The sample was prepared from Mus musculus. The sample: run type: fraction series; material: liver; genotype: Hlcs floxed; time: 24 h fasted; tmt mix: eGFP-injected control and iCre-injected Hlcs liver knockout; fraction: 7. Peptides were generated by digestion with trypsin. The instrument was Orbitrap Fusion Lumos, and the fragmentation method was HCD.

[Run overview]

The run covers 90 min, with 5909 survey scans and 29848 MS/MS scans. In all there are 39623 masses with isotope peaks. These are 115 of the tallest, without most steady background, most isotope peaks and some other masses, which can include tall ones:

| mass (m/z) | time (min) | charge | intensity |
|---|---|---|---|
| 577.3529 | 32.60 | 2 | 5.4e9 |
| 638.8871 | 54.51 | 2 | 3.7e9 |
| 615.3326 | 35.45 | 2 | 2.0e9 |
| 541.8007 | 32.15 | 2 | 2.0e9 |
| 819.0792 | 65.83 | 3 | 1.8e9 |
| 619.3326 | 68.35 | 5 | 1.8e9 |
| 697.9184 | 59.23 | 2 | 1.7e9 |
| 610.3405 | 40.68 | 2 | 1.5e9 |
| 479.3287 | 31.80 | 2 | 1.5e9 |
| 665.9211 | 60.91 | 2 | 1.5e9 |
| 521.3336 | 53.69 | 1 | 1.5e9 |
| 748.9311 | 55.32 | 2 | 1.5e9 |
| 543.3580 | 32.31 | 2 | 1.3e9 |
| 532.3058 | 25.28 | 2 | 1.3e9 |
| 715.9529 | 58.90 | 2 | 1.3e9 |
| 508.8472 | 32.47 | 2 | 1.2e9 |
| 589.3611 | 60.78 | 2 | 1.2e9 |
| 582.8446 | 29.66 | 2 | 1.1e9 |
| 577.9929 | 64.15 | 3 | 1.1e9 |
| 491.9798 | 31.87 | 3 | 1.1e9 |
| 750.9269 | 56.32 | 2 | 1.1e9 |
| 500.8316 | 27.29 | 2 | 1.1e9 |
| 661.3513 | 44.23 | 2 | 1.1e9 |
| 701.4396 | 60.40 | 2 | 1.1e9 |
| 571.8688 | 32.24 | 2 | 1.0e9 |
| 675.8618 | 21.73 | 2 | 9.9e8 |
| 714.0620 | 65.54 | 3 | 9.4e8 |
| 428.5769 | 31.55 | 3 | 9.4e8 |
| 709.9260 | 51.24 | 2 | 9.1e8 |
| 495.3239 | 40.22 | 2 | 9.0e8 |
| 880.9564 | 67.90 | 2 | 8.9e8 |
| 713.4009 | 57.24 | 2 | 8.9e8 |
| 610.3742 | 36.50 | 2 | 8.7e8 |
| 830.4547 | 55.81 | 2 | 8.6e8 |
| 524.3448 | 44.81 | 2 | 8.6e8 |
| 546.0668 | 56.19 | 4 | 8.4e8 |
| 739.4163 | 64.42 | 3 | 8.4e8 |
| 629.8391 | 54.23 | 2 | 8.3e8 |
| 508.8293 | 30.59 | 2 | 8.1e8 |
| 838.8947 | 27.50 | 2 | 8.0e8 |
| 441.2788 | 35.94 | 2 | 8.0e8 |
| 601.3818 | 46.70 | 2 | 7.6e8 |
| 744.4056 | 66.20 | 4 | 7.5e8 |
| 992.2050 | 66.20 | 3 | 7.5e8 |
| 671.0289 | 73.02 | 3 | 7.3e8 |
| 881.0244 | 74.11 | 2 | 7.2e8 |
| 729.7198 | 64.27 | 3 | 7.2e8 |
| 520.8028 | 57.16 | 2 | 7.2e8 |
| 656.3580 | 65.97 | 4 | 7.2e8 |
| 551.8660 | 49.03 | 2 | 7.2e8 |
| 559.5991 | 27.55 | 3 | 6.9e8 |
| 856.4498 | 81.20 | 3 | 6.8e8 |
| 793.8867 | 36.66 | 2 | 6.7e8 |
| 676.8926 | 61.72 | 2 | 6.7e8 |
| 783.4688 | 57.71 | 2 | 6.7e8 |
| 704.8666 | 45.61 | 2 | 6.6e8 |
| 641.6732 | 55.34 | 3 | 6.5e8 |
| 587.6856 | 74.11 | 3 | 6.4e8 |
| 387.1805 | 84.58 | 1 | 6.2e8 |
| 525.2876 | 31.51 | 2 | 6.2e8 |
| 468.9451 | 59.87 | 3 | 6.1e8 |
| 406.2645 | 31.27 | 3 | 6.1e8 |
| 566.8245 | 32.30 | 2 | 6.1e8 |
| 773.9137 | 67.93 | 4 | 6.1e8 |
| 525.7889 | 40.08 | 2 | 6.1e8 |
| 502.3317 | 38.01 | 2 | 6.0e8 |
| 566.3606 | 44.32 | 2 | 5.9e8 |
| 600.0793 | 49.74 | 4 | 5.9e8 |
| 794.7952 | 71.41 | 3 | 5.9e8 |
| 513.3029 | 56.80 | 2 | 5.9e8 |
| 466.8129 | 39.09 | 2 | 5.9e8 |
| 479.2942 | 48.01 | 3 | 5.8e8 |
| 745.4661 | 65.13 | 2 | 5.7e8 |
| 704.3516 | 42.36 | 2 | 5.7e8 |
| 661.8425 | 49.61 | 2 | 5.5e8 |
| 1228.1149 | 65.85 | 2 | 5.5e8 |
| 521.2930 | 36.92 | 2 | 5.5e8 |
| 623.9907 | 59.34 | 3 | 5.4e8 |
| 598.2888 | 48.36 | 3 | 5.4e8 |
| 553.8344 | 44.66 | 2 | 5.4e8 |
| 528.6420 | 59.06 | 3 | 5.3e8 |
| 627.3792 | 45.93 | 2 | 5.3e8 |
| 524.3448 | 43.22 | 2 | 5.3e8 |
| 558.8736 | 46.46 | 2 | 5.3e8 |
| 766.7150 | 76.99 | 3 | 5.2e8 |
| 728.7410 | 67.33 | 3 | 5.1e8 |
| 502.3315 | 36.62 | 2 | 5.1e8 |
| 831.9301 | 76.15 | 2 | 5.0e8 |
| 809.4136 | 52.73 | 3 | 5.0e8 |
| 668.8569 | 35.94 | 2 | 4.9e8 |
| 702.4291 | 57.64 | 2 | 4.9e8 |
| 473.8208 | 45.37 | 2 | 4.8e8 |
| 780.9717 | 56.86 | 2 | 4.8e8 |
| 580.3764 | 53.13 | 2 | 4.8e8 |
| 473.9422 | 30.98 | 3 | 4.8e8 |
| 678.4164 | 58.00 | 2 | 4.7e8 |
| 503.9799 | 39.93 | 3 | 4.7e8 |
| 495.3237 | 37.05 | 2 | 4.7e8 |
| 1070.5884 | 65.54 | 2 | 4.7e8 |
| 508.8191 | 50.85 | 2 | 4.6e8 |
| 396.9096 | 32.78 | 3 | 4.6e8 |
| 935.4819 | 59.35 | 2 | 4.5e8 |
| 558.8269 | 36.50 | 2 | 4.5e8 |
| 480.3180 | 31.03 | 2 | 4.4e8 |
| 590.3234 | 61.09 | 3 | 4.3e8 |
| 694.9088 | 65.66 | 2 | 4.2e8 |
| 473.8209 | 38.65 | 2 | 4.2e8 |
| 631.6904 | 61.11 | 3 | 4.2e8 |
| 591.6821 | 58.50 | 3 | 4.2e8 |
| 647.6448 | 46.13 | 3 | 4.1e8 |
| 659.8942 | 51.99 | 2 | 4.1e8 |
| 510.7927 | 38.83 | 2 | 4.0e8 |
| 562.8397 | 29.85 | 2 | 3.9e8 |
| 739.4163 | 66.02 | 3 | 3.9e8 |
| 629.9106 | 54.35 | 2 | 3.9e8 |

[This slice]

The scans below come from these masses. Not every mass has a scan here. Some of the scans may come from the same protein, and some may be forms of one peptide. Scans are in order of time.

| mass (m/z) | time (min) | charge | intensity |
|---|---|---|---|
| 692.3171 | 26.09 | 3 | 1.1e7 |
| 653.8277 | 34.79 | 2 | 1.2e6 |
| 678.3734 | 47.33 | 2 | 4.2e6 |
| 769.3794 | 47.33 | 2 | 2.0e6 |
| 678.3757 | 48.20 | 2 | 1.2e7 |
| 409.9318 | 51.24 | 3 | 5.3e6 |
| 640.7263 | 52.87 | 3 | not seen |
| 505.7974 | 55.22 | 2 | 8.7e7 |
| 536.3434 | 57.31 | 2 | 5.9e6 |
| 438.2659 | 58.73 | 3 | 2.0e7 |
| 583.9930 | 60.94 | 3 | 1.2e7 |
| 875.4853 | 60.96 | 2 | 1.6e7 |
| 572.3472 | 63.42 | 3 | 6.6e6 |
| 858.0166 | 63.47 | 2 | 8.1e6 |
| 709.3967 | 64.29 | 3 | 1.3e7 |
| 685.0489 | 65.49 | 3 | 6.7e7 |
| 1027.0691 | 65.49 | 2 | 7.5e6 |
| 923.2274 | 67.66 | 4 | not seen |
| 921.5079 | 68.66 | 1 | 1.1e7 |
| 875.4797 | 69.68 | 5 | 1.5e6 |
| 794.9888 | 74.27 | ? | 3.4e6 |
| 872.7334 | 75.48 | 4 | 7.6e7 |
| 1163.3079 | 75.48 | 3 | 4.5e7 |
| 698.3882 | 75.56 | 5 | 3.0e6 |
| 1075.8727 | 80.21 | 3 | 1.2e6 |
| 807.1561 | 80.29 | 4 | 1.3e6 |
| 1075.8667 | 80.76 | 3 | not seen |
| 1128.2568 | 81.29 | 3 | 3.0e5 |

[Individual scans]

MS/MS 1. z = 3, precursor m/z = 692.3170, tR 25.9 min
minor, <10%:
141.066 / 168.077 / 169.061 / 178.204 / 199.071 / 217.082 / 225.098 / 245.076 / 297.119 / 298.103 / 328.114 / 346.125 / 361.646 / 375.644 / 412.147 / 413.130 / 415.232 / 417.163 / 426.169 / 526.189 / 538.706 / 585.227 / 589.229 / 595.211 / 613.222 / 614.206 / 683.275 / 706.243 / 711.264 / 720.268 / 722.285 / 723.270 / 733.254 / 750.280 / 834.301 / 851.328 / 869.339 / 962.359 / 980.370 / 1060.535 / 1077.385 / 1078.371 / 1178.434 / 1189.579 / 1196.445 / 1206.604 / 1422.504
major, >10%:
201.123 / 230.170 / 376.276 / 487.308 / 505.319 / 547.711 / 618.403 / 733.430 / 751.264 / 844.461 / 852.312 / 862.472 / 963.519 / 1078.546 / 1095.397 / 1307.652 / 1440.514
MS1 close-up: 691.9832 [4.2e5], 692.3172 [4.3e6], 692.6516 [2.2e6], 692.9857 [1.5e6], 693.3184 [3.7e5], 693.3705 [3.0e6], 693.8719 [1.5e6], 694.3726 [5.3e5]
First choice: QGEDNSHTQDTEDLEK(tmt) [very strong]
Source protein: Protein LYRIC (Mtdh, Q80WJ7)
Peak labels:
| m/z | ion |
|---|---|
| 168.077 | b2-18 |
| 169.061 | b2-17 |
| 199.071 | internal DT-18 |
| 217.082 | internal DT |
| 225.098 | internal SH |
| 230.170 | tag ion |
| 245.076 | internal ED |
| 297.119 | b3-18 |
| 298.103 | b3-17 |
| 328.114 | internal DTE-18 |
| 346.125 | internal DTE |
| 375.644 | b7-18^2 |
| 376.276 | y1 |
| 412.147 | b4-18 |
| 413.130 | b4-17 |
| 426.169 | b8-18^2 |
| 487.308 | y2-18 |
| 505.319 | y2 |
| 526.189 | b5-18 |
| 547.711 | b10-18^2 |
| 613.222 | b6-18 |
| 614.206 | b6-17 |
| 618.403 | y3 |
| 720.268 | b13-18^2 |
| 733.430 | y4 |
| 750.280 | b7-18 |
| 751.264 | b7-17 |
| 844.461 | y5-18 |
| 851.328 | b8-18 |
| 852.312 | b8-17 |
| 862.472 | y5 |
| 869.339 | b8 |
| 963.519 | y6 |
| 980.370 | b9-17 |
| 1060.535 | y7-18 |
| 1078.546 | y7 |
| 1095.397 | b10-17 |
| 1189.579 | y8-17 |
| 1196.445 | b11-17 |
| 1206.604 | y8 |
| 1307.652 | y9 |
| 1440.514 | b13-17 |

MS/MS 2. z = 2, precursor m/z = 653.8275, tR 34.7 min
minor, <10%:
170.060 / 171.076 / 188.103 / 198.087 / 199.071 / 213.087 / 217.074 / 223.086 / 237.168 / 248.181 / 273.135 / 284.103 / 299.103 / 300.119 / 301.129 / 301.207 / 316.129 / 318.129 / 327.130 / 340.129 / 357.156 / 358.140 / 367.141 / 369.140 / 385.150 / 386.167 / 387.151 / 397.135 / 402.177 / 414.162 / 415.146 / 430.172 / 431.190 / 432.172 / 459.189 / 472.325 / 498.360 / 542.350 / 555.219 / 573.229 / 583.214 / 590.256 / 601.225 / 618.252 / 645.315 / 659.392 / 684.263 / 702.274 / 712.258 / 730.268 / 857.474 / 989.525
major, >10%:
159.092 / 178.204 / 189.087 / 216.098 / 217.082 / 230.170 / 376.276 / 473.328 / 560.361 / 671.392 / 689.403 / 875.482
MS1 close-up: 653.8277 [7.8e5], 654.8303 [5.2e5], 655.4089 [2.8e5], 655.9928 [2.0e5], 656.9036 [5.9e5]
First choice: SETNWESPK(tmt) [very strong]
Source protein: Protein LYRIC (Mtdh, Q80WJ7)
Peak labels:
| m/z | ion |
|---|---|
| 159.092 | W immonium |
| 188.103 | internal TN-28 |
| 189.087 | a2 |
| 198.087 | internal TN-18 |
| 199.071 | b2-18 |
| 216.098 | internal TN |
| 217.082 | b2 |
| 230.170 | tag ion |
| 273.135 | internal NW-28 |
| 300.119 | b3-18 |
| 301.129 | internal NW |
| 316.129 | internal WE |
| 318.129 | b3 |
| 376.276 | y1 |
| 402.177 | internal TNW |
| 414.162 | b4-18 |
| 415.146 | b4-17 |
| 430.172 | internal NWE |
| 432.172 | b4 |
| 473.328 | y2 |
| 542.350 | y3-18 |
| 560.361 | y3 |
| 590.256 | a5 |
| 601.225 | b5-17 |
| 618.252 | b5 |
| 645.315 | precursor-17^2 |
| 671.392 | y4-18 |
| 689.403 | y4 |
| 730.268 | b6-17 |
| 857.474 | y5-18 |
| 875.482 | y5 |
| 989.525 | y6 |

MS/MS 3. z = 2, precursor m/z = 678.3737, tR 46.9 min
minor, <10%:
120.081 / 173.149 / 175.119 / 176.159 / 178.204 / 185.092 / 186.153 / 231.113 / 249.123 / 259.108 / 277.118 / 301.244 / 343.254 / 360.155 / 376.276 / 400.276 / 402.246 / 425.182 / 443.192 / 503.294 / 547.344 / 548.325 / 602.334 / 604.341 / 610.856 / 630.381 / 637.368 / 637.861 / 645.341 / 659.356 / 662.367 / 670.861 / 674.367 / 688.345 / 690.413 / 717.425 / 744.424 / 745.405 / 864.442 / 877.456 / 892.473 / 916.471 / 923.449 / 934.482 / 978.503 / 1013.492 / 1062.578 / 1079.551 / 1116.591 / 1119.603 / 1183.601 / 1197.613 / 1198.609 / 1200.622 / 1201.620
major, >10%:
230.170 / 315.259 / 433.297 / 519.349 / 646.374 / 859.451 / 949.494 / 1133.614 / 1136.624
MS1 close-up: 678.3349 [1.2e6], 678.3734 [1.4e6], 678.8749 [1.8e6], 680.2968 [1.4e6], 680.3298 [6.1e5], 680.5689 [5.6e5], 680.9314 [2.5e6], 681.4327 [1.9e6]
First choice: (tmt)-IGFM(ox)NN(deam)GK(tmt) [very strong]
Source protein: Aldehyde oxidase 3 (Aox3, G3X982)
Peak labels:
| m/z | ion |
|---|---|
| 120.081 | F immonium |
| 230.170 | tag ion |
| 315.259 | a1 |
| 343.254 | b1 |
| 376.276 | y1 |
| 400.276 | b2 |
| 433.297 | y2 |
| 519.349 | a3 |
| 547.344 | b3 |
| 548.325 | y3 |
| 630.381 | b4-64 |
| 645.341 | y4-17 |
| 646.374 | precursor-64^2 |
| 662.367 | y4 |
| 744.424 | b5-64 |
| 745.405 | y5-64 |
| 859.451 | b6-64 |
| 892.473 | y6-64 |
| 916.471 | b7-64 |
| 923.449 | b6 |
| 949.494 | y7-64 |
| 1013.492 | y7 |

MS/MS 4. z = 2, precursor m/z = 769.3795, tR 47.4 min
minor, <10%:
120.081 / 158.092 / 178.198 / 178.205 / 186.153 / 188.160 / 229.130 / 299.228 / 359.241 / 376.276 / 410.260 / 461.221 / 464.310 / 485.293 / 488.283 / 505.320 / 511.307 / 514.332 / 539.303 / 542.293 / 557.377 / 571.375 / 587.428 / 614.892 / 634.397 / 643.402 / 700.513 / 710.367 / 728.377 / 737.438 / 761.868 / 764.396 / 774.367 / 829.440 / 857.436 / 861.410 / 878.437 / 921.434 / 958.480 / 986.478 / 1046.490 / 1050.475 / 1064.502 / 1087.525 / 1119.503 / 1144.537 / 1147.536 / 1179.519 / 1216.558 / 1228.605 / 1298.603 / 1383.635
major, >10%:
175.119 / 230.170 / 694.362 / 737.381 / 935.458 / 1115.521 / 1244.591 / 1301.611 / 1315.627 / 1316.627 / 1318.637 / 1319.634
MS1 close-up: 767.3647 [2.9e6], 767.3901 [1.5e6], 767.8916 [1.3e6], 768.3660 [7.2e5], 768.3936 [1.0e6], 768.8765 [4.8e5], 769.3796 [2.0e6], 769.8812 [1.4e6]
First choice: (tmt)-PM(ox)EGNFEEIAR [very strong]
Source protein: DNA damage-binding protein 1 (Ddb1, Q3U1J4)
Peak labels:
| m/z | ion |
|---|---|
| 120.081 | F immonium |
| 158.092 | y1-17 |
| 175.119 | y1 |
| 229.130 | y2-17 |
| 230.170 | tag ion |
| 299.228 | a1 |
| 359.241 | y3 |
| 410.260 | b2-64 |
| 488.283 | y4 |
| 539.303 | b3-64 |
| 710.367 | b5-64 |
| 737.381 | precursor-64^2 |
| 764.396 | y6 |
| 774.367 | b5 |
| 857.436 | b6-64 |
| 861.410 | y7-17 |
| 878.437 | y7 |
| 921.434 | b6 |
| 935.458 | y8 |
| 986.478 | b7-64 |
| 1046.490 | y9-18 |
| 1050.475 | b7 |
| 1064.502 | y9 |
| 1115.521 | b8-64 |
| 1147.536 | y10-64 |
| 1179.519 | b8 |
| 1228.605 | b9-64 |

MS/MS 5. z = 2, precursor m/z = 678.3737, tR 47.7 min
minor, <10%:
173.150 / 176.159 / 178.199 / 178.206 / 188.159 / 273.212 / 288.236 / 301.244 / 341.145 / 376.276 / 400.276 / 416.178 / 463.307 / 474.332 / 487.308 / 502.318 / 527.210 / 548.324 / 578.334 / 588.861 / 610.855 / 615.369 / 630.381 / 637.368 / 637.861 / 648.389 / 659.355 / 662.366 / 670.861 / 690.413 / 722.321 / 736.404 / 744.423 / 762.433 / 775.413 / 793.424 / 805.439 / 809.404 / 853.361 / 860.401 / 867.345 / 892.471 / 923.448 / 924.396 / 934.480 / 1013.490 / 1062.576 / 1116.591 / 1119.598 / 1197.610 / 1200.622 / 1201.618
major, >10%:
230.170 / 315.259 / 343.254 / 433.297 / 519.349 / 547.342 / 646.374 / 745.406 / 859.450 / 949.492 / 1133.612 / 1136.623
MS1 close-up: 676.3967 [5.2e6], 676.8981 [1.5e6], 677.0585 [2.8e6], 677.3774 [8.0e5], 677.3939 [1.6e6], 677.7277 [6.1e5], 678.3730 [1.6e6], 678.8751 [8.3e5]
The same precursor as scan 3. Shared peaks include scan 3's b2, b3, b6, y1, y2, y3, y4 and y7.
First choice: (tmt)-IGFM(ox)NN(deam)GK(tmt) [very strong]
Source protein: Aldehyde oxidase 3 (Aox3, G3X982)
Peak labels:
| m/z | ion |
|---|---|
| 230.170 | tag ion |
| 315.259 | a1 |
| 343.254 | b1 |
| 376.276 | y1 |
| 400.276 | b2 |
| 433.297 | y2 |
| 519.349 | a3 |
| 547.342 | b3 |
| 548.324 | y3 |
| 630.381 | b4-64 |
| 646.374 | precursor-64^2 |
| 662.366 | y4 |
| 744.423 | b5-64 |
| 745.406 | y5-64 |
| 809.404 | y5 |
| 859.450 | b6-64 |
| 892.471 | y6-64 |
| 923.448 | b6 |
| 949.492 | y7-64 |
| 1013.490 | y7 |

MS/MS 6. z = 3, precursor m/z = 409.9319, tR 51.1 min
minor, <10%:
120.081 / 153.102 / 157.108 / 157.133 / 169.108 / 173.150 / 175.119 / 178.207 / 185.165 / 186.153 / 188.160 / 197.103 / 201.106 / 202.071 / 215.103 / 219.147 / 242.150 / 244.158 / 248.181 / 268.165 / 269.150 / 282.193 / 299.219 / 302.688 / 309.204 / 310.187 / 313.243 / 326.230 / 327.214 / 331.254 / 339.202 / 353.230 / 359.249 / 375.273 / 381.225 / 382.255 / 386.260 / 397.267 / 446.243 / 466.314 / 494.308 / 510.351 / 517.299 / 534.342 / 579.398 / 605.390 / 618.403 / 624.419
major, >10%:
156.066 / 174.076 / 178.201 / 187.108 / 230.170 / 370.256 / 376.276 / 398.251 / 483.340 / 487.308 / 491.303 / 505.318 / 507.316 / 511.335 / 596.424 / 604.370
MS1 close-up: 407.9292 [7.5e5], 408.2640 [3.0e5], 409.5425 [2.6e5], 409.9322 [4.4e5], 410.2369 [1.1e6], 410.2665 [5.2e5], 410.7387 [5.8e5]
First choice: RGIAIIPMK(tmt) [very strong]
Source protein: Aldehyde oxidase 3 (Aox3, G3X982)
Peak labels:
| m/z | ion |
|---|---|
| 197.103 | b2-17 |
| 230.170 | tag ion |
| 242.150 | internal GIA |
| 299.219 | a3 |
| 302.688 | y3^2 |
| 309.204 | b3-18 |
| 310.187 | b3-17 |
| 327.214 | b3 |
| 359.249 | y1-17 |
| 370.256 | a4 |
| 376.276 | y1 |
| 381.225 | b4-17 |
| 398.251 | b4 |
| 483.340 | a5 |
| 494.308 | b5-17 |
| 507.316 | y2 |
| 511.335 | b5 |
| 596.424 | a6 |
| 604.370 | y3 |
| 624.419 | b6 |

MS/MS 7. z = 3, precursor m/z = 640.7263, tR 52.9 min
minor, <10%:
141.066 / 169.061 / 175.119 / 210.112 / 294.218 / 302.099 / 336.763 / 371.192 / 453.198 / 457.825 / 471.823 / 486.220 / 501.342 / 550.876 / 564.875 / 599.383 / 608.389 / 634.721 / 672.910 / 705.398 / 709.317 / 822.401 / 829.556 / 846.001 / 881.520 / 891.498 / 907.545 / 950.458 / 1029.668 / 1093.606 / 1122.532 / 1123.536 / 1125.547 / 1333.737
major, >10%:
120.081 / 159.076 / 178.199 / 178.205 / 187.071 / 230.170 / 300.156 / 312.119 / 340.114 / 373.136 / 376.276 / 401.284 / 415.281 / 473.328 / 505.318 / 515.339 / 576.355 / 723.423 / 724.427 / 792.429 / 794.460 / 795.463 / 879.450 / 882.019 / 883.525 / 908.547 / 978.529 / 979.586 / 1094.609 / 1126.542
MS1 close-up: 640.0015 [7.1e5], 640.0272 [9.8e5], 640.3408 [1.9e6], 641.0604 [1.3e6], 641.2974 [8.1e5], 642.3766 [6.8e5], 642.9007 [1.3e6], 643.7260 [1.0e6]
First choice: (tmt)-K(tmt)IEISVSEAEK(tmt) [very strong]
Source protein: Sorting nexin-4 (Snx4, Q91YJ2)
Peak labels:
| m/z | ion |
|---|---|
| 230.170 | tag ion |
| 294.218 | b1^2 |
| 376.276 | y1 |
| 415.281 | b3^2 |
| 471.823 | b4^2 |
| 505.318 | y2 |
| 515.339 | b5^2 |
| 564.875 | b6^2 |
| 576.355 | y3 |
| 599.383 | b7-18^2 |
| 608.389 | b7^2 |
| 634.721 | precursor-18^3 |
| 672.910 | b8^2 |
| 705.398 | y4 |
| 792.429 | y5 |
| 829.556 | b3 |
| 891.498 | y6 |
| 978.529 | y7 |
| 1029.668 | b5 |
| 1333.737 | y10 |

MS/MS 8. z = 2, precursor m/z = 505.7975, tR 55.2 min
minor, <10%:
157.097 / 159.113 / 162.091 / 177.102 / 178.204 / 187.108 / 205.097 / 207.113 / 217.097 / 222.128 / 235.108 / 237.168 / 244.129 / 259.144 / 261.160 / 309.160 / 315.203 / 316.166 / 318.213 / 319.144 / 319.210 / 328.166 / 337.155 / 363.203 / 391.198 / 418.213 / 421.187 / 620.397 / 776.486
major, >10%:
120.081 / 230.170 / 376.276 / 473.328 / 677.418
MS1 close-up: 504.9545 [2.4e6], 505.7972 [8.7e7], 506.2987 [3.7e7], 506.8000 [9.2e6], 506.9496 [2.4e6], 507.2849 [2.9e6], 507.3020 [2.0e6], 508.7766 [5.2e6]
First choice: FSVGFPK(tmt) [very strong]
Source protein: Aldehyde oxidase 3 (Aox3, G3X982)
Peak labels:
| m/z | ion |
|---|---|
| 120.081 | F immonium |
| 157.097 | internal VG |
| 159.113 | internal SV-28 |
| 177.102 | internal GF-28 |
| 187.108 | internal SV |
| 205.097 | internal GF |
| 207.113 | a2 |
| 217.097 | b2-18 |
| 230.170 | tag ion |
| 235.108 | b2 |
| 244.129 | internal SVG |
| 316.166 | b3-18 |
| 363.203 | a4 |
| 376.276 | y1 |
| 391.198 | b4 |
| 473.328 | y2 |
| 620.397 | y3 |
| 677.418 | y4 |
| 776.486 | y5 |

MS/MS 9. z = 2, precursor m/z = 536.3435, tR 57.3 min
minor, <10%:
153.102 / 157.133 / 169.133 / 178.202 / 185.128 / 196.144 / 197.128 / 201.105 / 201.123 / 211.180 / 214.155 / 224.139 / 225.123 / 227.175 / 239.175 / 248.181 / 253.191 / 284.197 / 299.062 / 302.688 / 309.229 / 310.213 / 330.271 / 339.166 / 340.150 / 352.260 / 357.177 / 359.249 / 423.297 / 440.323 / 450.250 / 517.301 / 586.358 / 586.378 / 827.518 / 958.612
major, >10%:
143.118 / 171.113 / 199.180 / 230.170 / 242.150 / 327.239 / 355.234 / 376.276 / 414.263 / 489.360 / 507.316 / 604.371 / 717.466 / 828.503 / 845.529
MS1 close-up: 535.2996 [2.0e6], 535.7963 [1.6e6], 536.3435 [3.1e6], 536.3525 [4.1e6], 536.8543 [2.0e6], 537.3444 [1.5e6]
Against scan 6, this peptide measures about 156.10 Da lighter. Recurring here: that scan's y1, y2 and y3. Shifted by that mass: that scan's b3 to 171.113 (b2 here), b4 to 242.150 (b3 here), b5 to 355.234 (b4 here).
First choice: GIAIIPMK(tmt) [very strong]
Source protein: Aldehyde oxidase 3 (Aox3, G3X982)
Peak labels:
| m/z | ion |
|---|---|
| 143.118 | a2 |
| 153.102 | b2-18 |
| 157.133 | internal IA-28 |
| 171.113 | b2 |
| 185.128 | internal IA |
| 199.180 | internal II-28 |
| 214.155 | a3 |
| 224.139 | b3-18 |
| 227.175 | internal II |
| 230.170 | tag ion |
| 242.150 | b3 |
| 327.239 | a4 |
| 355.234 | b4 |
| 359.249 | y1-17 |
| 376.276 | y1 |
| 507.316 | y2 |
| 586.358 | y3-18 |
| 604.371 | y3 |

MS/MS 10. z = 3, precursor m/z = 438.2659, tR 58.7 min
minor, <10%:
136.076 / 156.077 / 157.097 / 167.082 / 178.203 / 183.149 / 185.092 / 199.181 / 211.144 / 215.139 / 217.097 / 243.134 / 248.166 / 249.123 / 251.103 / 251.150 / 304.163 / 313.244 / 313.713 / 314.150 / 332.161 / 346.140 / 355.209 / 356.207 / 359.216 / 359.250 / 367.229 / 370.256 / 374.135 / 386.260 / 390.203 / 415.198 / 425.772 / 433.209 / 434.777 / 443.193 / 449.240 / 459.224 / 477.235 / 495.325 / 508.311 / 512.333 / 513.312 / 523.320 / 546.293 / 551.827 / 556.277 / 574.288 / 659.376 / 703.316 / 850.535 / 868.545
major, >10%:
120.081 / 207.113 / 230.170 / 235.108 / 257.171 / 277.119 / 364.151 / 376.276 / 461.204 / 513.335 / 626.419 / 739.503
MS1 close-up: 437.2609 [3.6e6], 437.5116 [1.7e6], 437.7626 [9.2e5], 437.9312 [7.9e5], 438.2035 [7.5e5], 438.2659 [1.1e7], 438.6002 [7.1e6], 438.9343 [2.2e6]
First choice: LPSFELLHK(tmt) [very strong]
Source protein: DNA damage-binding protein 1 (Ddb1, Q3U1J4)
Peak labels:
| m/z | ion |
|---|---|
| 120.081 | F immonium |
| 157.097 | internal PS-28 |
| 167.082 | internal PS-18 |
| 183.149 | a2 |
| 185.092 | internal PS |
| 207.113 | internal SF-28 |
| 211.144 | b2 |
| 215.139 | internal EL-28 |
| 217.097 | internal SF-18 |
| 230.170 | tag ion |
| 235.108 | internal SF |
| 243.134 | internal EL |
| 249.123 | internal FE-28 |
| 251.150 | internal LH |
| 257.171 | y2^2 |
| 277.119 | internal FE |
| 313.713 | y3^2 |
| 314.150 | internal PSF-18 |
| 332.161 | internal PSF |
| 346.140 | internal SFE-18 |
| 359.250 | y1-17 |
| 364.151 | internal SFE |
| 370.256 | y4^2 |
| 376.276 | y1 |
| 390.203 | internal FEL |
| 425.772 | y5-18^2 |
| 434.777 | y5^2 |
| 461.204 | internal PSFE |
| 477.235 | internal SFEL |
| 495.325 | y2-18 |
| 508.311 | y6^2 |
| 513.335 | y2 |
| 546.293 | a5 |
| 551.827 | y7^2 |
| 556.277 | b5-18 |
| 574.288 | b5 |
| 626.419 | y3 |
| 739.503 | y4 |
| 850.535 | y5-18 |
| 868.545 | y5 |

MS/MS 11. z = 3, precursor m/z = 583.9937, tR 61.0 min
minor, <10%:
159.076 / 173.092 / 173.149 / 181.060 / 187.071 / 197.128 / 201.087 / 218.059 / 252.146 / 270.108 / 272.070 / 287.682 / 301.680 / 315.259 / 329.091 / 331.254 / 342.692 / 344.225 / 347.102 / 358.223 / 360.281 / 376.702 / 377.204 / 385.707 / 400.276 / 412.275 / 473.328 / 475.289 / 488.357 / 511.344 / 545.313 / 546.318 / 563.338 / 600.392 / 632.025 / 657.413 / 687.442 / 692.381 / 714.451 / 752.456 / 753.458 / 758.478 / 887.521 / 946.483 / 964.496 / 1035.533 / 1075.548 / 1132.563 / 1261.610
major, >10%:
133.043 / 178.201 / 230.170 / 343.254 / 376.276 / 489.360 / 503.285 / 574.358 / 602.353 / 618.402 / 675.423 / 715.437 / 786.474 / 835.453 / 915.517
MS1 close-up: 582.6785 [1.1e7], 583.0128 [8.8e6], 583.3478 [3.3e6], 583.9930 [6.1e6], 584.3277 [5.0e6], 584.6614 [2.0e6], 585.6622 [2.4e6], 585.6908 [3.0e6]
First choice: (tmt)-LC(cam)VIAEC(cam)GELK(tmt) [very strong]
Source protein: Peptidyl-prolyl cis-trans isomerase D (Ppid, Q9CR16)
Peak labels:
| m/z | ion |
|---|---|
| 133.043 | C(cam) immonium |
| 159.076 | internal GE-28 |
| 173.092 | internal AE-28 |
| 187.071 | internal GE |
| 201.087 | internal AE |
| 218.059 | internal C(cam)G |
| 230.170 | tag ion |
| 315.259 | a1 |
| 329.091 | internal EC(cam)G-18 |
| 343.254 | b1 |
| 347.102 | internal EC(cam)G |
| 376.276 | y1 |
| 475.289 | a2 |
| 489.360 | y2 |
| 503.285 | b2 |
| 574.358 | a3 |
| 600.392 | y3-18 |
| 602.353 | b3 |
| 618.402 | y3 |
| 657.413 | y4-18 |
| 675.423 | y4 |
| 687.442 | a4 |
| 715.437 | b4 |
| 758.478 | a5 |
| 786.474 | b5 |
| 835.453 | y5 |
| 887.521 | a6 |
| 915.517 | b6 |
| 946.483 | y6-18 |
| 964.496 | y6 |
| 1035.533 | y7 |
| 1075.548 | b7 |
| 1132.563 | b8 |
| 1261.610 | b9 |

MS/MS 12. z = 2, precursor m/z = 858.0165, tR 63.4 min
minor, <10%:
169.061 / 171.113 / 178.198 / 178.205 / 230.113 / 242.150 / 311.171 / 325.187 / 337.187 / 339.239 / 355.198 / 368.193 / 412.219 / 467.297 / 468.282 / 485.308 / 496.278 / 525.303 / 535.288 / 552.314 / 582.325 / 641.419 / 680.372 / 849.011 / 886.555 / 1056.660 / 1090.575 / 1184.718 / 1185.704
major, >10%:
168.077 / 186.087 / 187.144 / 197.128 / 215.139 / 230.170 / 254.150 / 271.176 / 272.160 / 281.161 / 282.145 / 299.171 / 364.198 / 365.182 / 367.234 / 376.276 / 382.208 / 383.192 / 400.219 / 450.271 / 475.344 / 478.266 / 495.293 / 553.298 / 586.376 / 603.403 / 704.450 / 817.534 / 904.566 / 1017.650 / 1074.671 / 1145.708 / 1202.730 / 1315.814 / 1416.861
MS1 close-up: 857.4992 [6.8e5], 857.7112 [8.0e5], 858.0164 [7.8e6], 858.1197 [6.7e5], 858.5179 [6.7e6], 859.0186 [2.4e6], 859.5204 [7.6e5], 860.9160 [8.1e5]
First choice: QGLTLGAGLSLTQVK(tmt) [very strong]
Source protein: Aldehyde oxidase 3 (Aox3, G3X982)
Peak labels:
| m/z | ion |
|---|---|
| 168.077 | b2-18 |
| 169.061 | b2-17 |
| 171.113 | internal GL |
| 186.087 | b2 |
| 187.144 | internal LT-28 |
| 197.128 | internal LT-18 |
| 215.139 | internal LT |
| 230.113 | internal TQ |
| 230.170 | tag ion |
| 242.150 | internal LGA |
| 254.150 | internal GLT-18 |
| 271.176 | a3 |
| 272.160 | internal GLT |
| 281.161 | b3-18 |
| 282.145 | b3-17 |
| 299.171 | b3 |
| 376.276 | y1 |
| 382.208 | b4-18 |
| 383.192 | b4-17 |
| 400.219 | b4 |
| 475.344 | y2 |
| 495.293 | b5-18 |
| 496.278 | b5-17 |
| 552.314 | b6-18 |
| 553.298 | b6-17 |
| 586.376 | y3-17 |
| 603.403 | y3 |
| 680.372 | b8-18 |
| 704.450 | y4 |
| 817.534 | y5 |
| 849.011 | precursor-18^2 |
| 886.555 | y6-18 |
| 904.566 | y6 |
| 1017.650 | y7 |
| 1056.660 | y8-18 |
| 1074.671 | y8 |
| 1145.708 | y9 |
| 1184.718 | y10-18 |
| 1185.704 | y10-17 |
| 1202.730 | y10 |
| 1315.814 | y11 |
| 1416.861 | y12 |

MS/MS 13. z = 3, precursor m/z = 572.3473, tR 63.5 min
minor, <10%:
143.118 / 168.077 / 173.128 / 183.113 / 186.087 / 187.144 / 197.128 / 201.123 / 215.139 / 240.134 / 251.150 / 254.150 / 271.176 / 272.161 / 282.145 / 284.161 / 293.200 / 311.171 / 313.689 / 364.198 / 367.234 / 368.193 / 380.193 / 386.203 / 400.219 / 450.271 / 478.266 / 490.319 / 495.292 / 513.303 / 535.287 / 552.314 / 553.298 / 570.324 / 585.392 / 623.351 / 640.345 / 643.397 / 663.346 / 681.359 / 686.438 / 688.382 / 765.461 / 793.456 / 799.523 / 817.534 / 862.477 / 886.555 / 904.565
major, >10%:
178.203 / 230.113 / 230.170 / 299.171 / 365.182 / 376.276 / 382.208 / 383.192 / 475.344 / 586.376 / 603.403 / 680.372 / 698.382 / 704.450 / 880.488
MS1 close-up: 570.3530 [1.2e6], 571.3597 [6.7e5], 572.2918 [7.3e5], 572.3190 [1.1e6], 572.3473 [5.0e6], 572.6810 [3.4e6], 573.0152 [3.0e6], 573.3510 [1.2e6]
The same neutral mass as scan 12, in a different charge state and at about the same time. The peaks in common include scan 12's b3, b4, y1, y2, y3, y4, y5 and y6.
First choice: QGLTLGAGLSLTQVK(tmt) [very strong]
Source protein: Aldehyde oxidase 3 (Aox3, G3X982)
Peak labels:
| m/z | ion |
|---|---|
| 168.077 | b2-18 |
| 173.128 | internal LS-28 |
| 183.113 | internal LS-18 |
| 186.087 | b2 |
| 187.144 | internal LT-28 |
| 197.128 | internal LT-18 |
| 201.123 | internal LS |
| 215.139 | internal LT |
| 230.113 | internal TQ |
| 230.170 | tag ion |
| 254.150 | internal GLT-18 |
| 271.176 | a3 |
| 272.161 | internal GLT |
| 282.145 | b3-17 |
| 299.171 | b3 |
| 376.276 | y1 |
| 382.208 | b4-18 |
| 383.192 | b4-17 |
| 400.219 | b4 |
| 475.344 | y2 |
| 495.292 | b5-18 |
| 513.303 | b5 |
| 552.314 | b6-18 |
| 553.298 | b6-17 |
| 570.324 | b6 |
| 585.392 | y3-18 |
| 586.376 | y3-17 |
| 603.403 | y3 |
| 623.351 | b7-18 |
| 680.372 | b8-18 |
| 681.359 | b8-17 |
| 686.438 | y4-18 |
| 698.382 | b8 |
| 704.450 | y4 |
| 793.456 | b9-18 |
| 799.523 | y5-18 |
| 817.534 | y5 |
| 880.488 | b10-18 |
| 886.555 | y6-18 |
| 904.565 | y6 |

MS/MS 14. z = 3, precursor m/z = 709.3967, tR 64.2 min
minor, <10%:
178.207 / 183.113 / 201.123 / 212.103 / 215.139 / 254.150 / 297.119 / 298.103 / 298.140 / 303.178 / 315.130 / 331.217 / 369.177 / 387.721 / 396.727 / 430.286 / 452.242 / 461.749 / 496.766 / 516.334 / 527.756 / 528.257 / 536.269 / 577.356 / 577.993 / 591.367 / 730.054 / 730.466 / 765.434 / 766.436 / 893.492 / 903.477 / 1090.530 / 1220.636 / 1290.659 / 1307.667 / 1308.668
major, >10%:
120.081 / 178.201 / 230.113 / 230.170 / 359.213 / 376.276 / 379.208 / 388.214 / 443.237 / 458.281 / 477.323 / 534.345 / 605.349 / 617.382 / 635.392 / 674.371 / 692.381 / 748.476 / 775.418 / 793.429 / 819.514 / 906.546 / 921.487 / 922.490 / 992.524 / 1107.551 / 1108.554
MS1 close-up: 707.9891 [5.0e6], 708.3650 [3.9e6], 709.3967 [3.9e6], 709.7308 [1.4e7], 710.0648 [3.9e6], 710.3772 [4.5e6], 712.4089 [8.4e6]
First choice: (tmt)-EVFSTQADLSAITGTK(tmt) [very strong]
Source protein: Serine protease inhibitor A3N (Serpina3n, Q91WP6) (or a close relative)
Peak labels:
| m/z | ion |
|---|---|
| 120.081 | F immonium |
| 183.113 | internal LS-18 |
| 201.123 | internal LS |
| 212.103 | internal TQ-18 |
| 215.139 | internal IT |
| 230.113 | internal TQ |
| 230.170 | tag ion |
| 315.130 | internal QAD |
| 331.217 | a1 |
| 359.213 | b1 |
| 376.276 | y1 |
| 430.286 | a2 |
| 458.281 | b2 |
| 477.323 | y2 |
| 516.334 | y3-18 |
| 534.345 | y3 |
| 577.356 | a3 |
| 605.349 | b3 |
| 617.382 | y4-18 |
| 635.392 | y4 |
| 674.371 | b4-18 |
| 692.381 | b4 |
| 730.466 | y5-18 |
| 748.476 | y5 |
| 765.434 | a5 |
| 775.418 | b5-18 |
| 793.429 | b5 |
| 819.514 | y6 |
| 893.492 | a6 |
| 903.477 | b6-18 |
| 906.546 | y7 |
| 921.487 | b6 |
| 922.490 | b6 isotope |
| 992.524 | b7 |
| 1090.530 | b8-17 |
| 1107.551 | b8 |
| 1108.554 | b8 isotope |
| 1220.636 | b9 |
| 1307.667 | b10 |
| 1308.668 | b10 isotope |

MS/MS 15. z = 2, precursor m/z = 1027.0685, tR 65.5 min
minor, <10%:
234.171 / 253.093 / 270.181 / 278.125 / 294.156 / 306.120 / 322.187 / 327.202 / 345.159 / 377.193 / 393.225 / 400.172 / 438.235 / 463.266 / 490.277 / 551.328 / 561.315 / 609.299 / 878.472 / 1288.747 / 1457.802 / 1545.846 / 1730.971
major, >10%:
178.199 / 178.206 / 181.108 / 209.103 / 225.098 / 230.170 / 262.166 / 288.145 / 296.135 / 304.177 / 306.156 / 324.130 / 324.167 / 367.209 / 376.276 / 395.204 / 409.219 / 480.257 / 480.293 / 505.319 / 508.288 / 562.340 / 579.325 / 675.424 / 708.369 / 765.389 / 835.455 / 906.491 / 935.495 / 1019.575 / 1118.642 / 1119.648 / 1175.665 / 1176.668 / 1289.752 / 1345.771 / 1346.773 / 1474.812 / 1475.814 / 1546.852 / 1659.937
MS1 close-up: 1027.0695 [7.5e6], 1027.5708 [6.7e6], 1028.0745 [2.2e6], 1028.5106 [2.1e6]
First choice: VSHALAEGLGVIAC(cam)IGEK(tmt) [very strong]
Source protein: Triosephosphate isomerase (Tpi1, P17751)
Peak labels:
| m/z | ion |
|---|---|
| 181.108 | internal HA-28 |
| 209.103 | internal HA |
| 225.098 | internal SH |
| 230.170 | tag ion |
| 270.181 | internal LGV |
| 278.125 | internal SHA-18 |
| 296.135 | internal SHA |
| 306.156 | b3-18 |
| 322.187 | internal HAL |
| 324.167 | b3 |
| 327.202 | internal GLGV |
| 345.159 | internal IAC(cam) |
| 367.209 | a4 |
| 376.276 | y1 |
| 377.193 | b4-18 |
| 393.225 | internal HALA |
| 395.204 | b4 |
| 409.219 | internal SHAL |
| 480.293 | a5 |
| 490.277 | b5-18 |
| 505.319 | y2 |
| 508.288 | b5 |
| 551.328 | a6 |
| 561.315 | b6-18 |
| 562.340 | y3 |
| 579.325 | b6 |
| 675.424 | y4 |
| 708.369 | b7 |
| 765.389 | b8 |
| 835.455 | y5 |
| 878.472 | b9 |
| 906.491 | y6 |
| 935.495 | b10 |
| 1019.575 | y7 |
| 1118.642 | y8 |
| 1119.648 | y8 isotope |
| 1175.665 | y9 |
| 1176.668 | y9 isotope |
| 1288.747 | y10 |
| 1345.771 | y11 |
| 1474.812 | y12 |
| 1545.846 | y13 |

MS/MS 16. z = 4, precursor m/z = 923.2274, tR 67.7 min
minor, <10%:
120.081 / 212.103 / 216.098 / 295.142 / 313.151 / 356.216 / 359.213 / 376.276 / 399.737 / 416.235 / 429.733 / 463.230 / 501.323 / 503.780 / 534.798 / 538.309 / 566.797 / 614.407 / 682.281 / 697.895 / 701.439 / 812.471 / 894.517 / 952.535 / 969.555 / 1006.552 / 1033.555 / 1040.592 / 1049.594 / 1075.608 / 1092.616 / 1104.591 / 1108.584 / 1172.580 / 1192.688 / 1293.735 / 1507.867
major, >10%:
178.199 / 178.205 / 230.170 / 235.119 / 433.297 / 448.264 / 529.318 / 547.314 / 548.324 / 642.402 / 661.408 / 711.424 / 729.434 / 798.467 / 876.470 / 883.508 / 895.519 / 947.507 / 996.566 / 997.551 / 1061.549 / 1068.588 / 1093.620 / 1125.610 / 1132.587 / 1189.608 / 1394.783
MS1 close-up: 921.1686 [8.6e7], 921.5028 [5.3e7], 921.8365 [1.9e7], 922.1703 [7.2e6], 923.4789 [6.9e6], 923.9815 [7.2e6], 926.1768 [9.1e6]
First choice: (tmt)-EGLLSM(ox)ANAGPNTN(deam)GSQFFITTVPTPHLDGK(tmt) [moderate] / (tmt)-EGLLSM(ox)ANAGPN(deam)TNGSQFFITTVPTPHLDGK(tmt) [very weak]
Source protein: Peptidyl-prolyl cis-trans isomerase D (Ppid, Q9CR16)
Peak labels, assuming the first:
| m/z | ion |
|---|---|
| 120.081 | F immonium |
| 212.103 | internal PN |
| 216.098 | internal NT |
| 230.170 | tag ion |
| 235.119 | internal PH |
| 295.142 | internal FF |
| 313.151 | internal PNT |
| 359.213 | b1 |
| 376.276 | y1 |
| 399.737 | y5^2 |
| 416.235 | b2 |
| 433.297 | y2 |
| 448.264 | y6^2 |
| 463.230 | internal PHLD |
| 501.323 | a3 |
| 529.318 | b3 |
| 538.309 | y8-18^2 |
| 547.314 | y8^2 |
| 548.324 | y3 |
| 614.407 | a4 |
| 642.402 | b4 |
| 661.408 | y4 |
| 697.895 | y11^2 |
| 701.439 | a5 |
| 711.424 | b5-18 |
| 729.434 | b5 |
| 798.467 | y5 |
| 812.471 | b6-64 |
| 876.470 | b6 |
| 883.508 | b7-64 |
| 895.519 | y6 |
| 947.507 | b7 |
| 996.566 | y7 |
| 997.551 | b8-64 |
| 1033.555 | a8 |
| 1061.549 | b8 |
| 1068.588 | b9-64 |
| 1075.608 | y8-18 |
| 1093.620 | y8 |
| 1104.591 | a9 |
| 1125.610 | b10-64 |
| 1132.587 | b9 |
| 1172.580 | b10-17 |
| 1189.608 | b10 |
| 1192.688 | y9 |
| 1293.735 | y10 |
| 1394.783 | y11 |
| 1507.867 | y12 |

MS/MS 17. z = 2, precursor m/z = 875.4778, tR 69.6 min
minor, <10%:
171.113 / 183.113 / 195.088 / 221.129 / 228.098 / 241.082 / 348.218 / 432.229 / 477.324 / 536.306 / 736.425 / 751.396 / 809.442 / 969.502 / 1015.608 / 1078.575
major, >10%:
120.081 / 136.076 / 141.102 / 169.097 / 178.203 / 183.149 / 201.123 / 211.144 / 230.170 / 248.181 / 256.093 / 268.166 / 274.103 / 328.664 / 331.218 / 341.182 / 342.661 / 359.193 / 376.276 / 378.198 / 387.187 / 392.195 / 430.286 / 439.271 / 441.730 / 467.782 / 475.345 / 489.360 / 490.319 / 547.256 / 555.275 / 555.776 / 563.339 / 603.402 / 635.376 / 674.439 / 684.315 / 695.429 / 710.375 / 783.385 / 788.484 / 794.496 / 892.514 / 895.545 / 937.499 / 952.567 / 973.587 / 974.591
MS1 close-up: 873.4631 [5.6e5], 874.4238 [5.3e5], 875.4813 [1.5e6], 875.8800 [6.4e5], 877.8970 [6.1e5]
First choice: unknown

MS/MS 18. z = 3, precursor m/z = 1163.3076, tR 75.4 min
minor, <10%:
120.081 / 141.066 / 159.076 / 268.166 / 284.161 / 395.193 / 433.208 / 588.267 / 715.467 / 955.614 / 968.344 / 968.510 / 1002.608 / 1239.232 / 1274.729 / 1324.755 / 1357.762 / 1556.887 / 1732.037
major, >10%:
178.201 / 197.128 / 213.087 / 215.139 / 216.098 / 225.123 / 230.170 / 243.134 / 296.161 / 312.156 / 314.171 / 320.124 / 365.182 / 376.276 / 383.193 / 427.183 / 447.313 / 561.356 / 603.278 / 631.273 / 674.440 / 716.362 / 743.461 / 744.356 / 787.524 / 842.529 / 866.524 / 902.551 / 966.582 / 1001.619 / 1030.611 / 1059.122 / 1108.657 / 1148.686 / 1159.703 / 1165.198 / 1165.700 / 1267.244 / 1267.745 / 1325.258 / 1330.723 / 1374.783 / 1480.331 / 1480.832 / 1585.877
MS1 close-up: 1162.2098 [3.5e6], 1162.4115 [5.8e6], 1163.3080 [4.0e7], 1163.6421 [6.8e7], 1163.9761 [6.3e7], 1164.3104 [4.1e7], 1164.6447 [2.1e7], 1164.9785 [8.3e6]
First choice: ELASQPDVDGFLVGGASLK(tmt)PEFVDIINAK(tmt) [very strong]
Source protein: Triosephosphate isomerase (Tpi1, P17751)
Peak labels:
| m/z | ion |
|---|---|
| 120.081 | F immonium |
| 141.066 | internal AS-18 |
| 159.076 | internal AS |
| 213.087 | internal PD |
| 215.139 | a2 |
| 216.098 | internal SQ |
| 225.123 | b2-18 |
| 230.170 | tag ion |
| 243.134 | b2 |
| 296.161 | b3-18 |
| 312.156 | internal PDV |
| 314.171 | b3 |
| 320.124 | internal DGF |
| 376.276 | y1 |
| 383.193 | b4-18 |
| 427.183 | internal PDVD |
| 433.208 | internal DGFL |
| 447.313 | y2 |
| 561.356 | y3 |
| 588.267 | internal PEFVD |
| 631.273 | internal PDVDGF |
| 674.440 | y4 |
| 787.524 | y5 |
| 866.524 | y11^2 |
| 902.551 | y6 |
| 966.582 | y13^2 |
| 1001.619 | y7 |
| 1030.611 | y15^2 |
| 1059.122 | y16^2 |
| 1108.657 | y17^2 |
| 1148.686 | y8 |
| 1165.198 | y18^2 |
| 1165.700 | y18^2 isotope |
| 1267.244 | y20^2 |
| 1267.745 | y20^2 isotope |
| 1324.755 | y21^2 |
| 1325.258 | y21^2 isotope |
| 1357.762 | y10-17 |
| 1374.783 | y10 |
| 1480.331 | y24^2 |
| 1480.832 | y24^2 isotope |
| 1732.037 | y11 |

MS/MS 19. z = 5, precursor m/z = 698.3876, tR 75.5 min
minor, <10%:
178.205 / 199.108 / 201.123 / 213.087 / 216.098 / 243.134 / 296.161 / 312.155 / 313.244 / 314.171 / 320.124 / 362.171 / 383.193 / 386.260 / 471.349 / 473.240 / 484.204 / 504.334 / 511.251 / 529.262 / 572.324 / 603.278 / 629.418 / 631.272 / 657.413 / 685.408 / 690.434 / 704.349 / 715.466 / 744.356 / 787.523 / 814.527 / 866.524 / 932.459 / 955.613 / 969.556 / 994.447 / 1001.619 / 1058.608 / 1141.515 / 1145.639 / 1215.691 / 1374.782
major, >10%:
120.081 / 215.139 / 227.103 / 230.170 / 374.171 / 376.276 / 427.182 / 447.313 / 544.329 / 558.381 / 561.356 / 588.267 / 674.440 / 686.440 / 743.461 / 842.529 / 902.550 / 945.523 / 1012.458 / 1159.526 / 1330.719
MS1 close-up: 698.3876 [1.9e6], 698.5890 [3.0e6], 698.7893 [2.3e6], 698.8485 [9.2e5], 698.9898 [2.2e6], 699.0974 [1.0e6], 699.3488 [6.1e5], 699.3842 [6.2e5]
Same neutral mass as scan 18, in a different charge state and at about the same time. Recurring here: scan 18's y2, y3, y4, y5, y6, y7, y10 and y11^2.
First choice: ELASQPDVDGFLVGGASLK(tmt)PEFVDIINAK(tmt) [very strong]
Source protein: Triosephosphate isomerase (Tpi1, P17751)
Peak labels:
| m/z | ion |
|---|---|
| 120.081 | F immonium |
| 199.108 | internal PE-28 |
| 201.123 | internal SL |
| 213.087 | internal PD |
| 215.139 | a2 |
| 216.098 | internal SQ |
| 227.103 | internal PE |
| 230.170 | tag ion |
| 243.134 | b2 |
| 296.161 | b3-18 |
| 312.155 | internal PDV |
| 314.171 | b3 |
| 320.124 | internal DGF |
| 362.171 | internal FVD |
| 374.171 | internal PEF |
| 376.276 | y1 |
| 383.193 | b4-18 |
| 427.182 | internal PDVD |
| 447.313 | y2 |
| 471.349 | internal LK(tmt) |
| 473.240 | internal PEFV |
| 484.204 | internal PDVDG |
| 511.251 | b5-18 |
| 529.262 | b5 |
| 544.329 | y3-17 |
| 558.381 | internal SLK(tmt) |
| 561.356 | y3 |
| 588.267 | internal PEFVD |
| 629.418 | internal ASLK(tmt) |
| 631.272 | internal PDVDGF |
| 657.413 | y4-17 |
| 674.440 | y4 |
| 787.523 | y5 |
| 866.524 | y11^2 |
| 902.550 | y6 |
| 994.447 | b10-18 |
| 1001.619 | y7 |
| 1012.458 | b10 |
| 1141.515 | b11-18 |
| 1159.526 | b11 |
| 1374.782 | y10 |

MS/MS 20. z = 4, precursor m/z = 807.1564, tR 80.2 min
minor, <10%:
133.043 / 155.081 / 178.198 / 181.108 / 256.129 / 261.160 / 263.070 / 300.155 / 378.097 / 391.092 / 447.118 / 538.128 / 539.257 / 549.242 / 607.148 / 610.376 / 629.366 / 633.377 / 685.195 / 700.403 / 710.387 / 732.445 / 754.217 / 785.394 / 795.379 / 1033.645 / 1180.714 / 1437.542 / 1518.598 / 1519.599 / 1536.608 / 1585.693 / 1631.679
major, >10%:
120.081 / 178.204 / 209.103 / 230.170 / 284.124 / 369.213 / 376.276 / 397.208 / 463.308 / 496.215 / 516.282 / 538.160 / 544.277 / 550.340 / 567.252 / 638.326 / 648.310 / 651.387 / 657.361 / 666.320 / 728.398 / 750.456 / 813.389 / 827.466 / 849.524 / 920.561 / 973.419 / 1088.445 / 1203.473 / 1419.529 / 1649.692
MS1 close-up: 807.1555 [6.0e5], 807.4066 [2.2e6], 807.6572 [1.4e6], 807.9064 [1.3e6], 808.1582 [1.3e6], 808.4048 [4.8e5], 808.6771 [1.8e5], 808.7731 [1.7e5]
First choice: HATGEAVFC(cam)DDM(ox)SVLPGELFLAVVTSSK(tmt) [very strong]
Source protein: Aldehyde oxidase 3 (Aox3, G3X982)
Peak labels:
| m/z | ion |
|---|---|
| 120.081 | F immonium |
| 133.043 | C(cam) immonium |
| 155.081 | internal PG |
| 181.108 | a2 |
| 209.103 | b2 |
| 230.170 | tag ion |
| 261.160 | internal LF |
| 263.070 | internal DM(ox) |
| 284.124 | internal PGE |
| 300.155 | internal EAV |
| 376.276 | y1 |
| 378.097 | internal DDM(ox) |
| 391.092 | internal C(cam)DD |
| 397.208 | internal LPGE |
| 463.308 | y2 |
| 496.215 | b5 |
| 538.128 | internal C(cam)DDM(ox) |
| 538.160 | internal FC(cam)DD |
| 539.257 | a6 |
| 544.277 | internal PGELF |
| 549.242 | b6-18 |
| 550.340 | y3 |
| 567.252 | b6 |
| 633.377 | y4-18 |
| 638.326 | a7 |
| 648.310 | b7-18 |
| 651.387 | y4 |
| 657.361 | internal PGELFL |
| 666.320 | b7 |
| 732.445 | y5-18 |
| 750.456 | y5 |
| 785.394 | a8 |
| 795.379 | b8-18 |
| 813.389 | b8 |
| 849.524 | y6 |
| 920.561 | y7 |
| 973.419 | b9 |
| 1033.645 | y8 |
| 1088.445 | b10 |
| 1180.714 | y9 |
| 1203.473 | b11 |
| 1419.529 | b13-18 |
| 1437.542 | b13 |
| 1518.598 | b14-18 |
| 1519.599 | b14-18 isotope |
| 1536.608 | b14 |
| 1585.693 | b15-64 |
| 1631.679 | b15-18 |
| 1649.692 | b15 |

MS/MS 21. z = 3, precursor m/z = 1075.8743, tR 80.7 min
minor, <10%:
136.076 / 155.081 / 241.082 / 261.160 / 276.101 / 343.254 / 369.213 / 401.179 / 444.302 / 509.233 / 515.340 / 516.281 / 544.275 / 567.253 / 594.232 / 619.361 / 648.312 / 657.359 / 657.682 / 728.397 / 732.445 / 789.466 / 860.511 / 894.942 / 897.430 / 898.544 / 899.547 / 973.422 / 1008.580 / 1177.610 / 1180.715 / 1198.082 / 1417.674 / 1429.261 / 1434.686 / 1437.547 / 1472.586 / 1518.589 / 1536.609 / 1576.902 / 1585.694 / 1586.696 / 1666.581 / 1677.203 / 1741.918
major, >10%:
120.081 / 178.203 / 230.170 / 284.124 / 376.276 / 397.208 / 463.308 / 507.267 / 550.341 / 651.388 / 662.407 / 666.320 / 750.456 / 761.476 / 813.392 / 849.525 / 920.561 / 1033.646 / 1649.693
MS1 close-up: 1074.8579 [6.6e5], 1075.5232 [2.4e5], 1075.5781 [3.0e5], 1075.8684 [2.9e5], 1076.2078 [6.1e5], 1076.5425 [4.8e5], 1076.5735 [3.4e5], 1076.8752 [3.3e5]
The same neutral mass as scan 20, at another charge and at about the same time. The peaks in common include that scan's y2, y3, y4, y5, y6, y7, y8 and y9.
First choice: HATGEAVFC(cam)DDM(ox)SVLPGELFLAVVTSSK(tmt) [very strong]
Source protein: Aldehyde oxidase 3 (Aox3, G3X982)
Peak labels:
| m/z | ion |
|---|---|
| 120.081 | F immonium |
| 155.081 | internal PG |
| 230.170 | tag ion |
| 261.160 | internal LF |
| 284.124 | internal PGE |
| 376.276 | y1 |
| 397.208 | internal LPGE |
| 463.308 | y2 |
| 544.275 | internal PGELF |
| 550.341 | y3 |
| 567.253 | b6 |
| 648.312 | b7-18 |
| 651.388 | y4 |
| 657.359 | internal PGELFL |
| 666.320 | b7 |
| 732.445 | y5-18 |
| 750.456 | y5 |
| 813.392 | b8 |
| 849.525 | y6 |
| 920.561 | y7 |
| 973.422 | b9 |
| 1033.646 | y8 |
| 1180.715 | y9 |
| 1437.547 | b13 |
| 1518.589 | b14-18 |
| 1536.609 | b14 |
| 1576.902 | y13 |
| 1585.694 | b15-64 |
| 1586.696 | b15-64 isotope |
| 1649.693 | b15 |

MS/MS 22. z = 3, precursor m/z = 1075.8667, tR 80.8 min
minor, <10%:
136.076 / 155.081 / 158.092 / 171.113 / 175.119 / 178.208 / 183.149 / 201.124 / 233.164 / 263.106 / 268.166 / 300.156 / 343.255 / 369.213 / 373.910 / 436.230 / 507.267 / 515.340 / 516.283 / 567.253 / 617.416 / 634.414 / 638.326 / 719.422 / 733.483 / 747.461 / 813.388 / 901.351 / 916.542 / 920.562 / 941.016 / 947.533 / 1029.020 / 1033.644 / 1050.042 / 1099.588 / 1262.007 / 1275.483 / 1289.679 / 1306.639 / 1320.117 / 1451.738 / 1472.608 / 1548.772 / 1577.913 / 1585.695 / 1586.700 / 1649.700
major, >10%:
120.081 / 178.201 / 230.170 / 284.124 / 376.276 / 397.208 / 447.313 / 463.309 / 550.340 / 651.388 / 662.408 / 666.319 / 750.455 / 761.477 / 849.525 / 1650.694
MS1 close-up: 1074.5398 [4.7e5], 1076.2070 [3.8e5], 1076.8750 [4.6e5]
Same neutral mass as scan 20, in a different charge state. Recurring here: that scan's y1, y2, y3, y4, y5, y6, y7 and y8.
First choice: HATGEAVFC(cam)DDM(ox)SVLPGELFLAVVTSSK(tmt) [strong]
Source protein: Aldehyde oxidase 3 (Aox3, G3X982)
Peak labels:
| m/z | ion |
|---|---|
| 120.081 | F immonium |
| 230.170 | tag ion |
| 268.166 | internal LPG |
| 284.124 | internal PGE |
| 300.156 | internal EAV |
| 376.276 | y1 |
| 397.208 | internal LPGE |
| 463.309 | y2 |
| 550.340 | y3 |
| 567.253 | b6 |
| 638.326 | a7 |
| 651.388 | y4 |
| 666.319 | b7 |
| 750.455 | y5 |
| 813.388 | b8 |
| 849.525 | y6 |
| 920.562 | y7 |
| 1033.644 | y8 |
| 1472.608 | b14-64 |
| 1585.695 | b15-64 |
| 1586.700 | b15-64 isotope |
| 1649.700 | b15 |
| 1650.694 | b15 isotope |

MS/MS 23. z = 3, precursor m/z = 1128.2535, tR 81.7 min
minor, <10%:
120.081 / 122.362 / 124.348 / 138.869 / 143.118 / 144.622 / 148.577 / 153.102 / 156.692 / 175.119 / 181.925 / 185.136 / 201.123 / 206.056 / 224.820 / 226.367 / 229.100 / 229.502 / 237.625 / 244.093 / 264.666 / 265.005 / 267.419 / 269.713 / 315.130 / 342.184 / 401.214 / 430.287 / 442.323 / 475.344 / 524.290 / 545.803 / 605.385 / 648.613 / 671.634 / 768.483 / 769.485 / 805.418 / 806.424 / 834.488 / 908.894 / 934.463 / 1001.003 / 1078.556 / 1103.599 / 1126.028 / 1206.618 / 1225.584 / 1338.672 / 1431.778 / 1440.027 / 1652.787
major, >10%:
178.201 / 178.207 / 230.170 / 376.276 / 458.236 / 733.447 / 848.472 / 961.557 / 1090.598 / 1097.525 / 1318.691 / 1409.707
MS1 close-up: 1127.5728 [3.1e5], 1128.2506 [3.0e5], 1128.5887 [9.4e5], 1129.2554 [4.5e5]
First choice: (tmt)-IVYQDIEPMIVTVQDALQYESFIGPER [very strong]
Source protein: Aldehyde oxidase 3 (Aox3, G3X982)
Peak labels:
| m/z | ion |
|---|---|
| 120.081 | F immonium |
| 175.119 | y1 |
| 201.123 | internal VT |
| 229.100 | internal PM |
| 230.170 | tag ion |
| 244.093 | internal QD |
| 315.130 | internal QDA |
| 342.184 | internal PMI |
| 401.214 | y3 |
| 442.323 | b2 |
| 458.236 | y4 |
| 605.385 | b3 |
| 733.447 | b4 |
| 805.418 | y7 |
| 806.424 | y7 isotope |
| 848.472 | b5 |
| 934.463 | y8 |
| 961.557 | b6 |
| 1090.598 | b7 |
| 1097.525 | y9 |
| 1225.584 | y10 |
| 1318.691 | b9 |
| 1338.672 | y11 |
| 1409.707 | y12 |
| 1431.778 | b10 |
| 1652.787 | y14 |

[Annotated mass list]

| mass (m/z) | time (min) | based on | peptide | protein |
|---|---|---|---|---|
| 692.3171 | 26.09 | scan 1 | QGEDNSHTQDTEDLEK(tmt) | Mtdh |
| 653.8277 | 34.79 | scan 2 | SETNWESPK(tmt) | Mtdh |
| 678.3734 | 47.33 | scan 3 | (tmt)-IGFM(ox)NN(deam)GK(tmt) | Aox3 |
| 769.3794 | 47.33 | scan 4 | (tmt)-PM(ox)EGNFEEIAR | Ddb1 |
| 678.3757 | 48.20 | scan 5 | (tmt)-IGFM(ox)NN(deam)GK(tmt) | Aox3 |
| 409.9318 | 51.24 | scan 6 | RGIAIIPMK(tmt) | Aox3 |
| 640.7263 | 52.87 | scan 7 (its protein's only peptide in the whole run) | (tmt)-K(tmt)IEISVSEAEK(tmt) | Snx4 (rests on one peptide) |
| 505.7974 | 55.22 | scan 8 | FSVGFPK(tmt) | Aox3 |
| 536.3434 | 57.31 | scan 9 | GIAIIPMK(tmt) | Aox3 |
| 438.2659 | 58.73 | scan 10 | LPSFELLHK(tmt) | Ddb1 |
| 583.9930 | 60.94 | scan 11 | (tmt)-LC(cam)VIAEC(cam)GELK(tmt) | Ppid |
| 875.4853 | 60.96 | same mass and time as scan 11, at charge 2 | (tmt)-LC(cam)VIAEC(cam)GELK(tmt) | Ppid |
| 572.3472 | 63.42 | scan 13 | QGLTLGAGLSLTQVK(tmt) | Aox3 |
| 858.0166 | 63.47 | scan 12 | QGLTLGAGLSLTQVK(tmt) | Aox3 |
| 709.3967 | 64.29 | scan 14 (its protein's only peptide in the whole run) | (tmt)-EVFSTQADLSAITGTK(tmt) | Serpina3n (or a close relative) (rests on one peptide) |
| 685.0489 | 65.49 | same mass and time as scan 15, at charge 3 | VSHALAEGLGVIAC(cam)IGEK(tmt) | Tpi1 |
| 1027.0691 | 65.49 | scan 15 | VSHALAEGLGVIAC(cam)IGEK(tmt) | Tpi1 |
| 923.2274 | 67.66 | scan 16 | (tmt)-EGLLSM(ox)ANAGPNTN(deam)GSQFFITTVPTPHLDGK(tmt) (uncertain) | Ppid |
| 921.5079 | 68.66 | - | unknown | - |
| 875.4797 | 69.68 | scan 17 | unknown | - |
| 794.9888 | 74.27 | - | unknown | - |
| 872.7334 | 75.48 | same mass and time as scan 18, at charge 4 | ELASQPDVDGFLVGGASLK(tmt)PEFVDIINAK(tmt) | Tpi1 |
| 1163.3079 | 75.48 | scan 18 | ELASQPDVDGFLVGGASLK(tmt)PEFVDIINAK(tmt) | Tpi1 |
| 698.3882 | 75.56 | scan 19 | ELASQPDVDGFLVGGASLK(tmt)PEFVDIINAK(tmt) | Tpi1 |
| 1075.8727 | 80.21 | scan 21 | HATGEAVFC(cam)DDM(ox)SVLPGELFLAVVTSSK(tmt) | Aox3 |
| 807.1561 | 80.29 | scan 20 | HATGEAVFC(cam)DDM(ox)SVLPGELFLAVVTSSK(tmt) | Aox3 |
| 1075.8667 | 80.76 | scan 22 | HATGEAVFC(cam)DDM(ox)SVLPGELFLAVVTSSK(tmt) | Aox3 |
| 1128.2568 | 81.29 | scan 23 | (tmt)-IVYQDIEPMIVTVQDALQYESFIGPER | Aox3 |

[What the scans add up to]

- Scans 1 and 2: 2 peptides of Protein LYRIC (Mtdh, Q80WJ7). These scans cover residues 449-464 and 559-567 of its 579 residues.
- Scans 3, 5, 6, 8, 9, 12, 13, 20, 21, 22 and 23: 7 peptides of Aldehyde oxidase 3 (Aox3, G3X982). These scans cover residues 302-316, 592-619, 691-717, 853-860 and 1001-1016 of its 1335 residues.
- Scans 4 and 10: 2 peptides of DNA damage-binding protein 1 (Ddb1, Q3U1J4). These scans cover residues 571-579 and 937-947 of its 1140 residues.
- Scans 11 and 16: 2 peptides of Peptidyl-prolyl cis-trans isomerase D (Ppid, Q9CR16). These scans cover residues 115-145 and 175-185 of its 370 residues.
- Scans 15, 18 and 19: 2 peptides of Triosephosphate isomerase (Tpi1, P17751). These scans cover residues 114-131 and 220-248 of its 249 residues.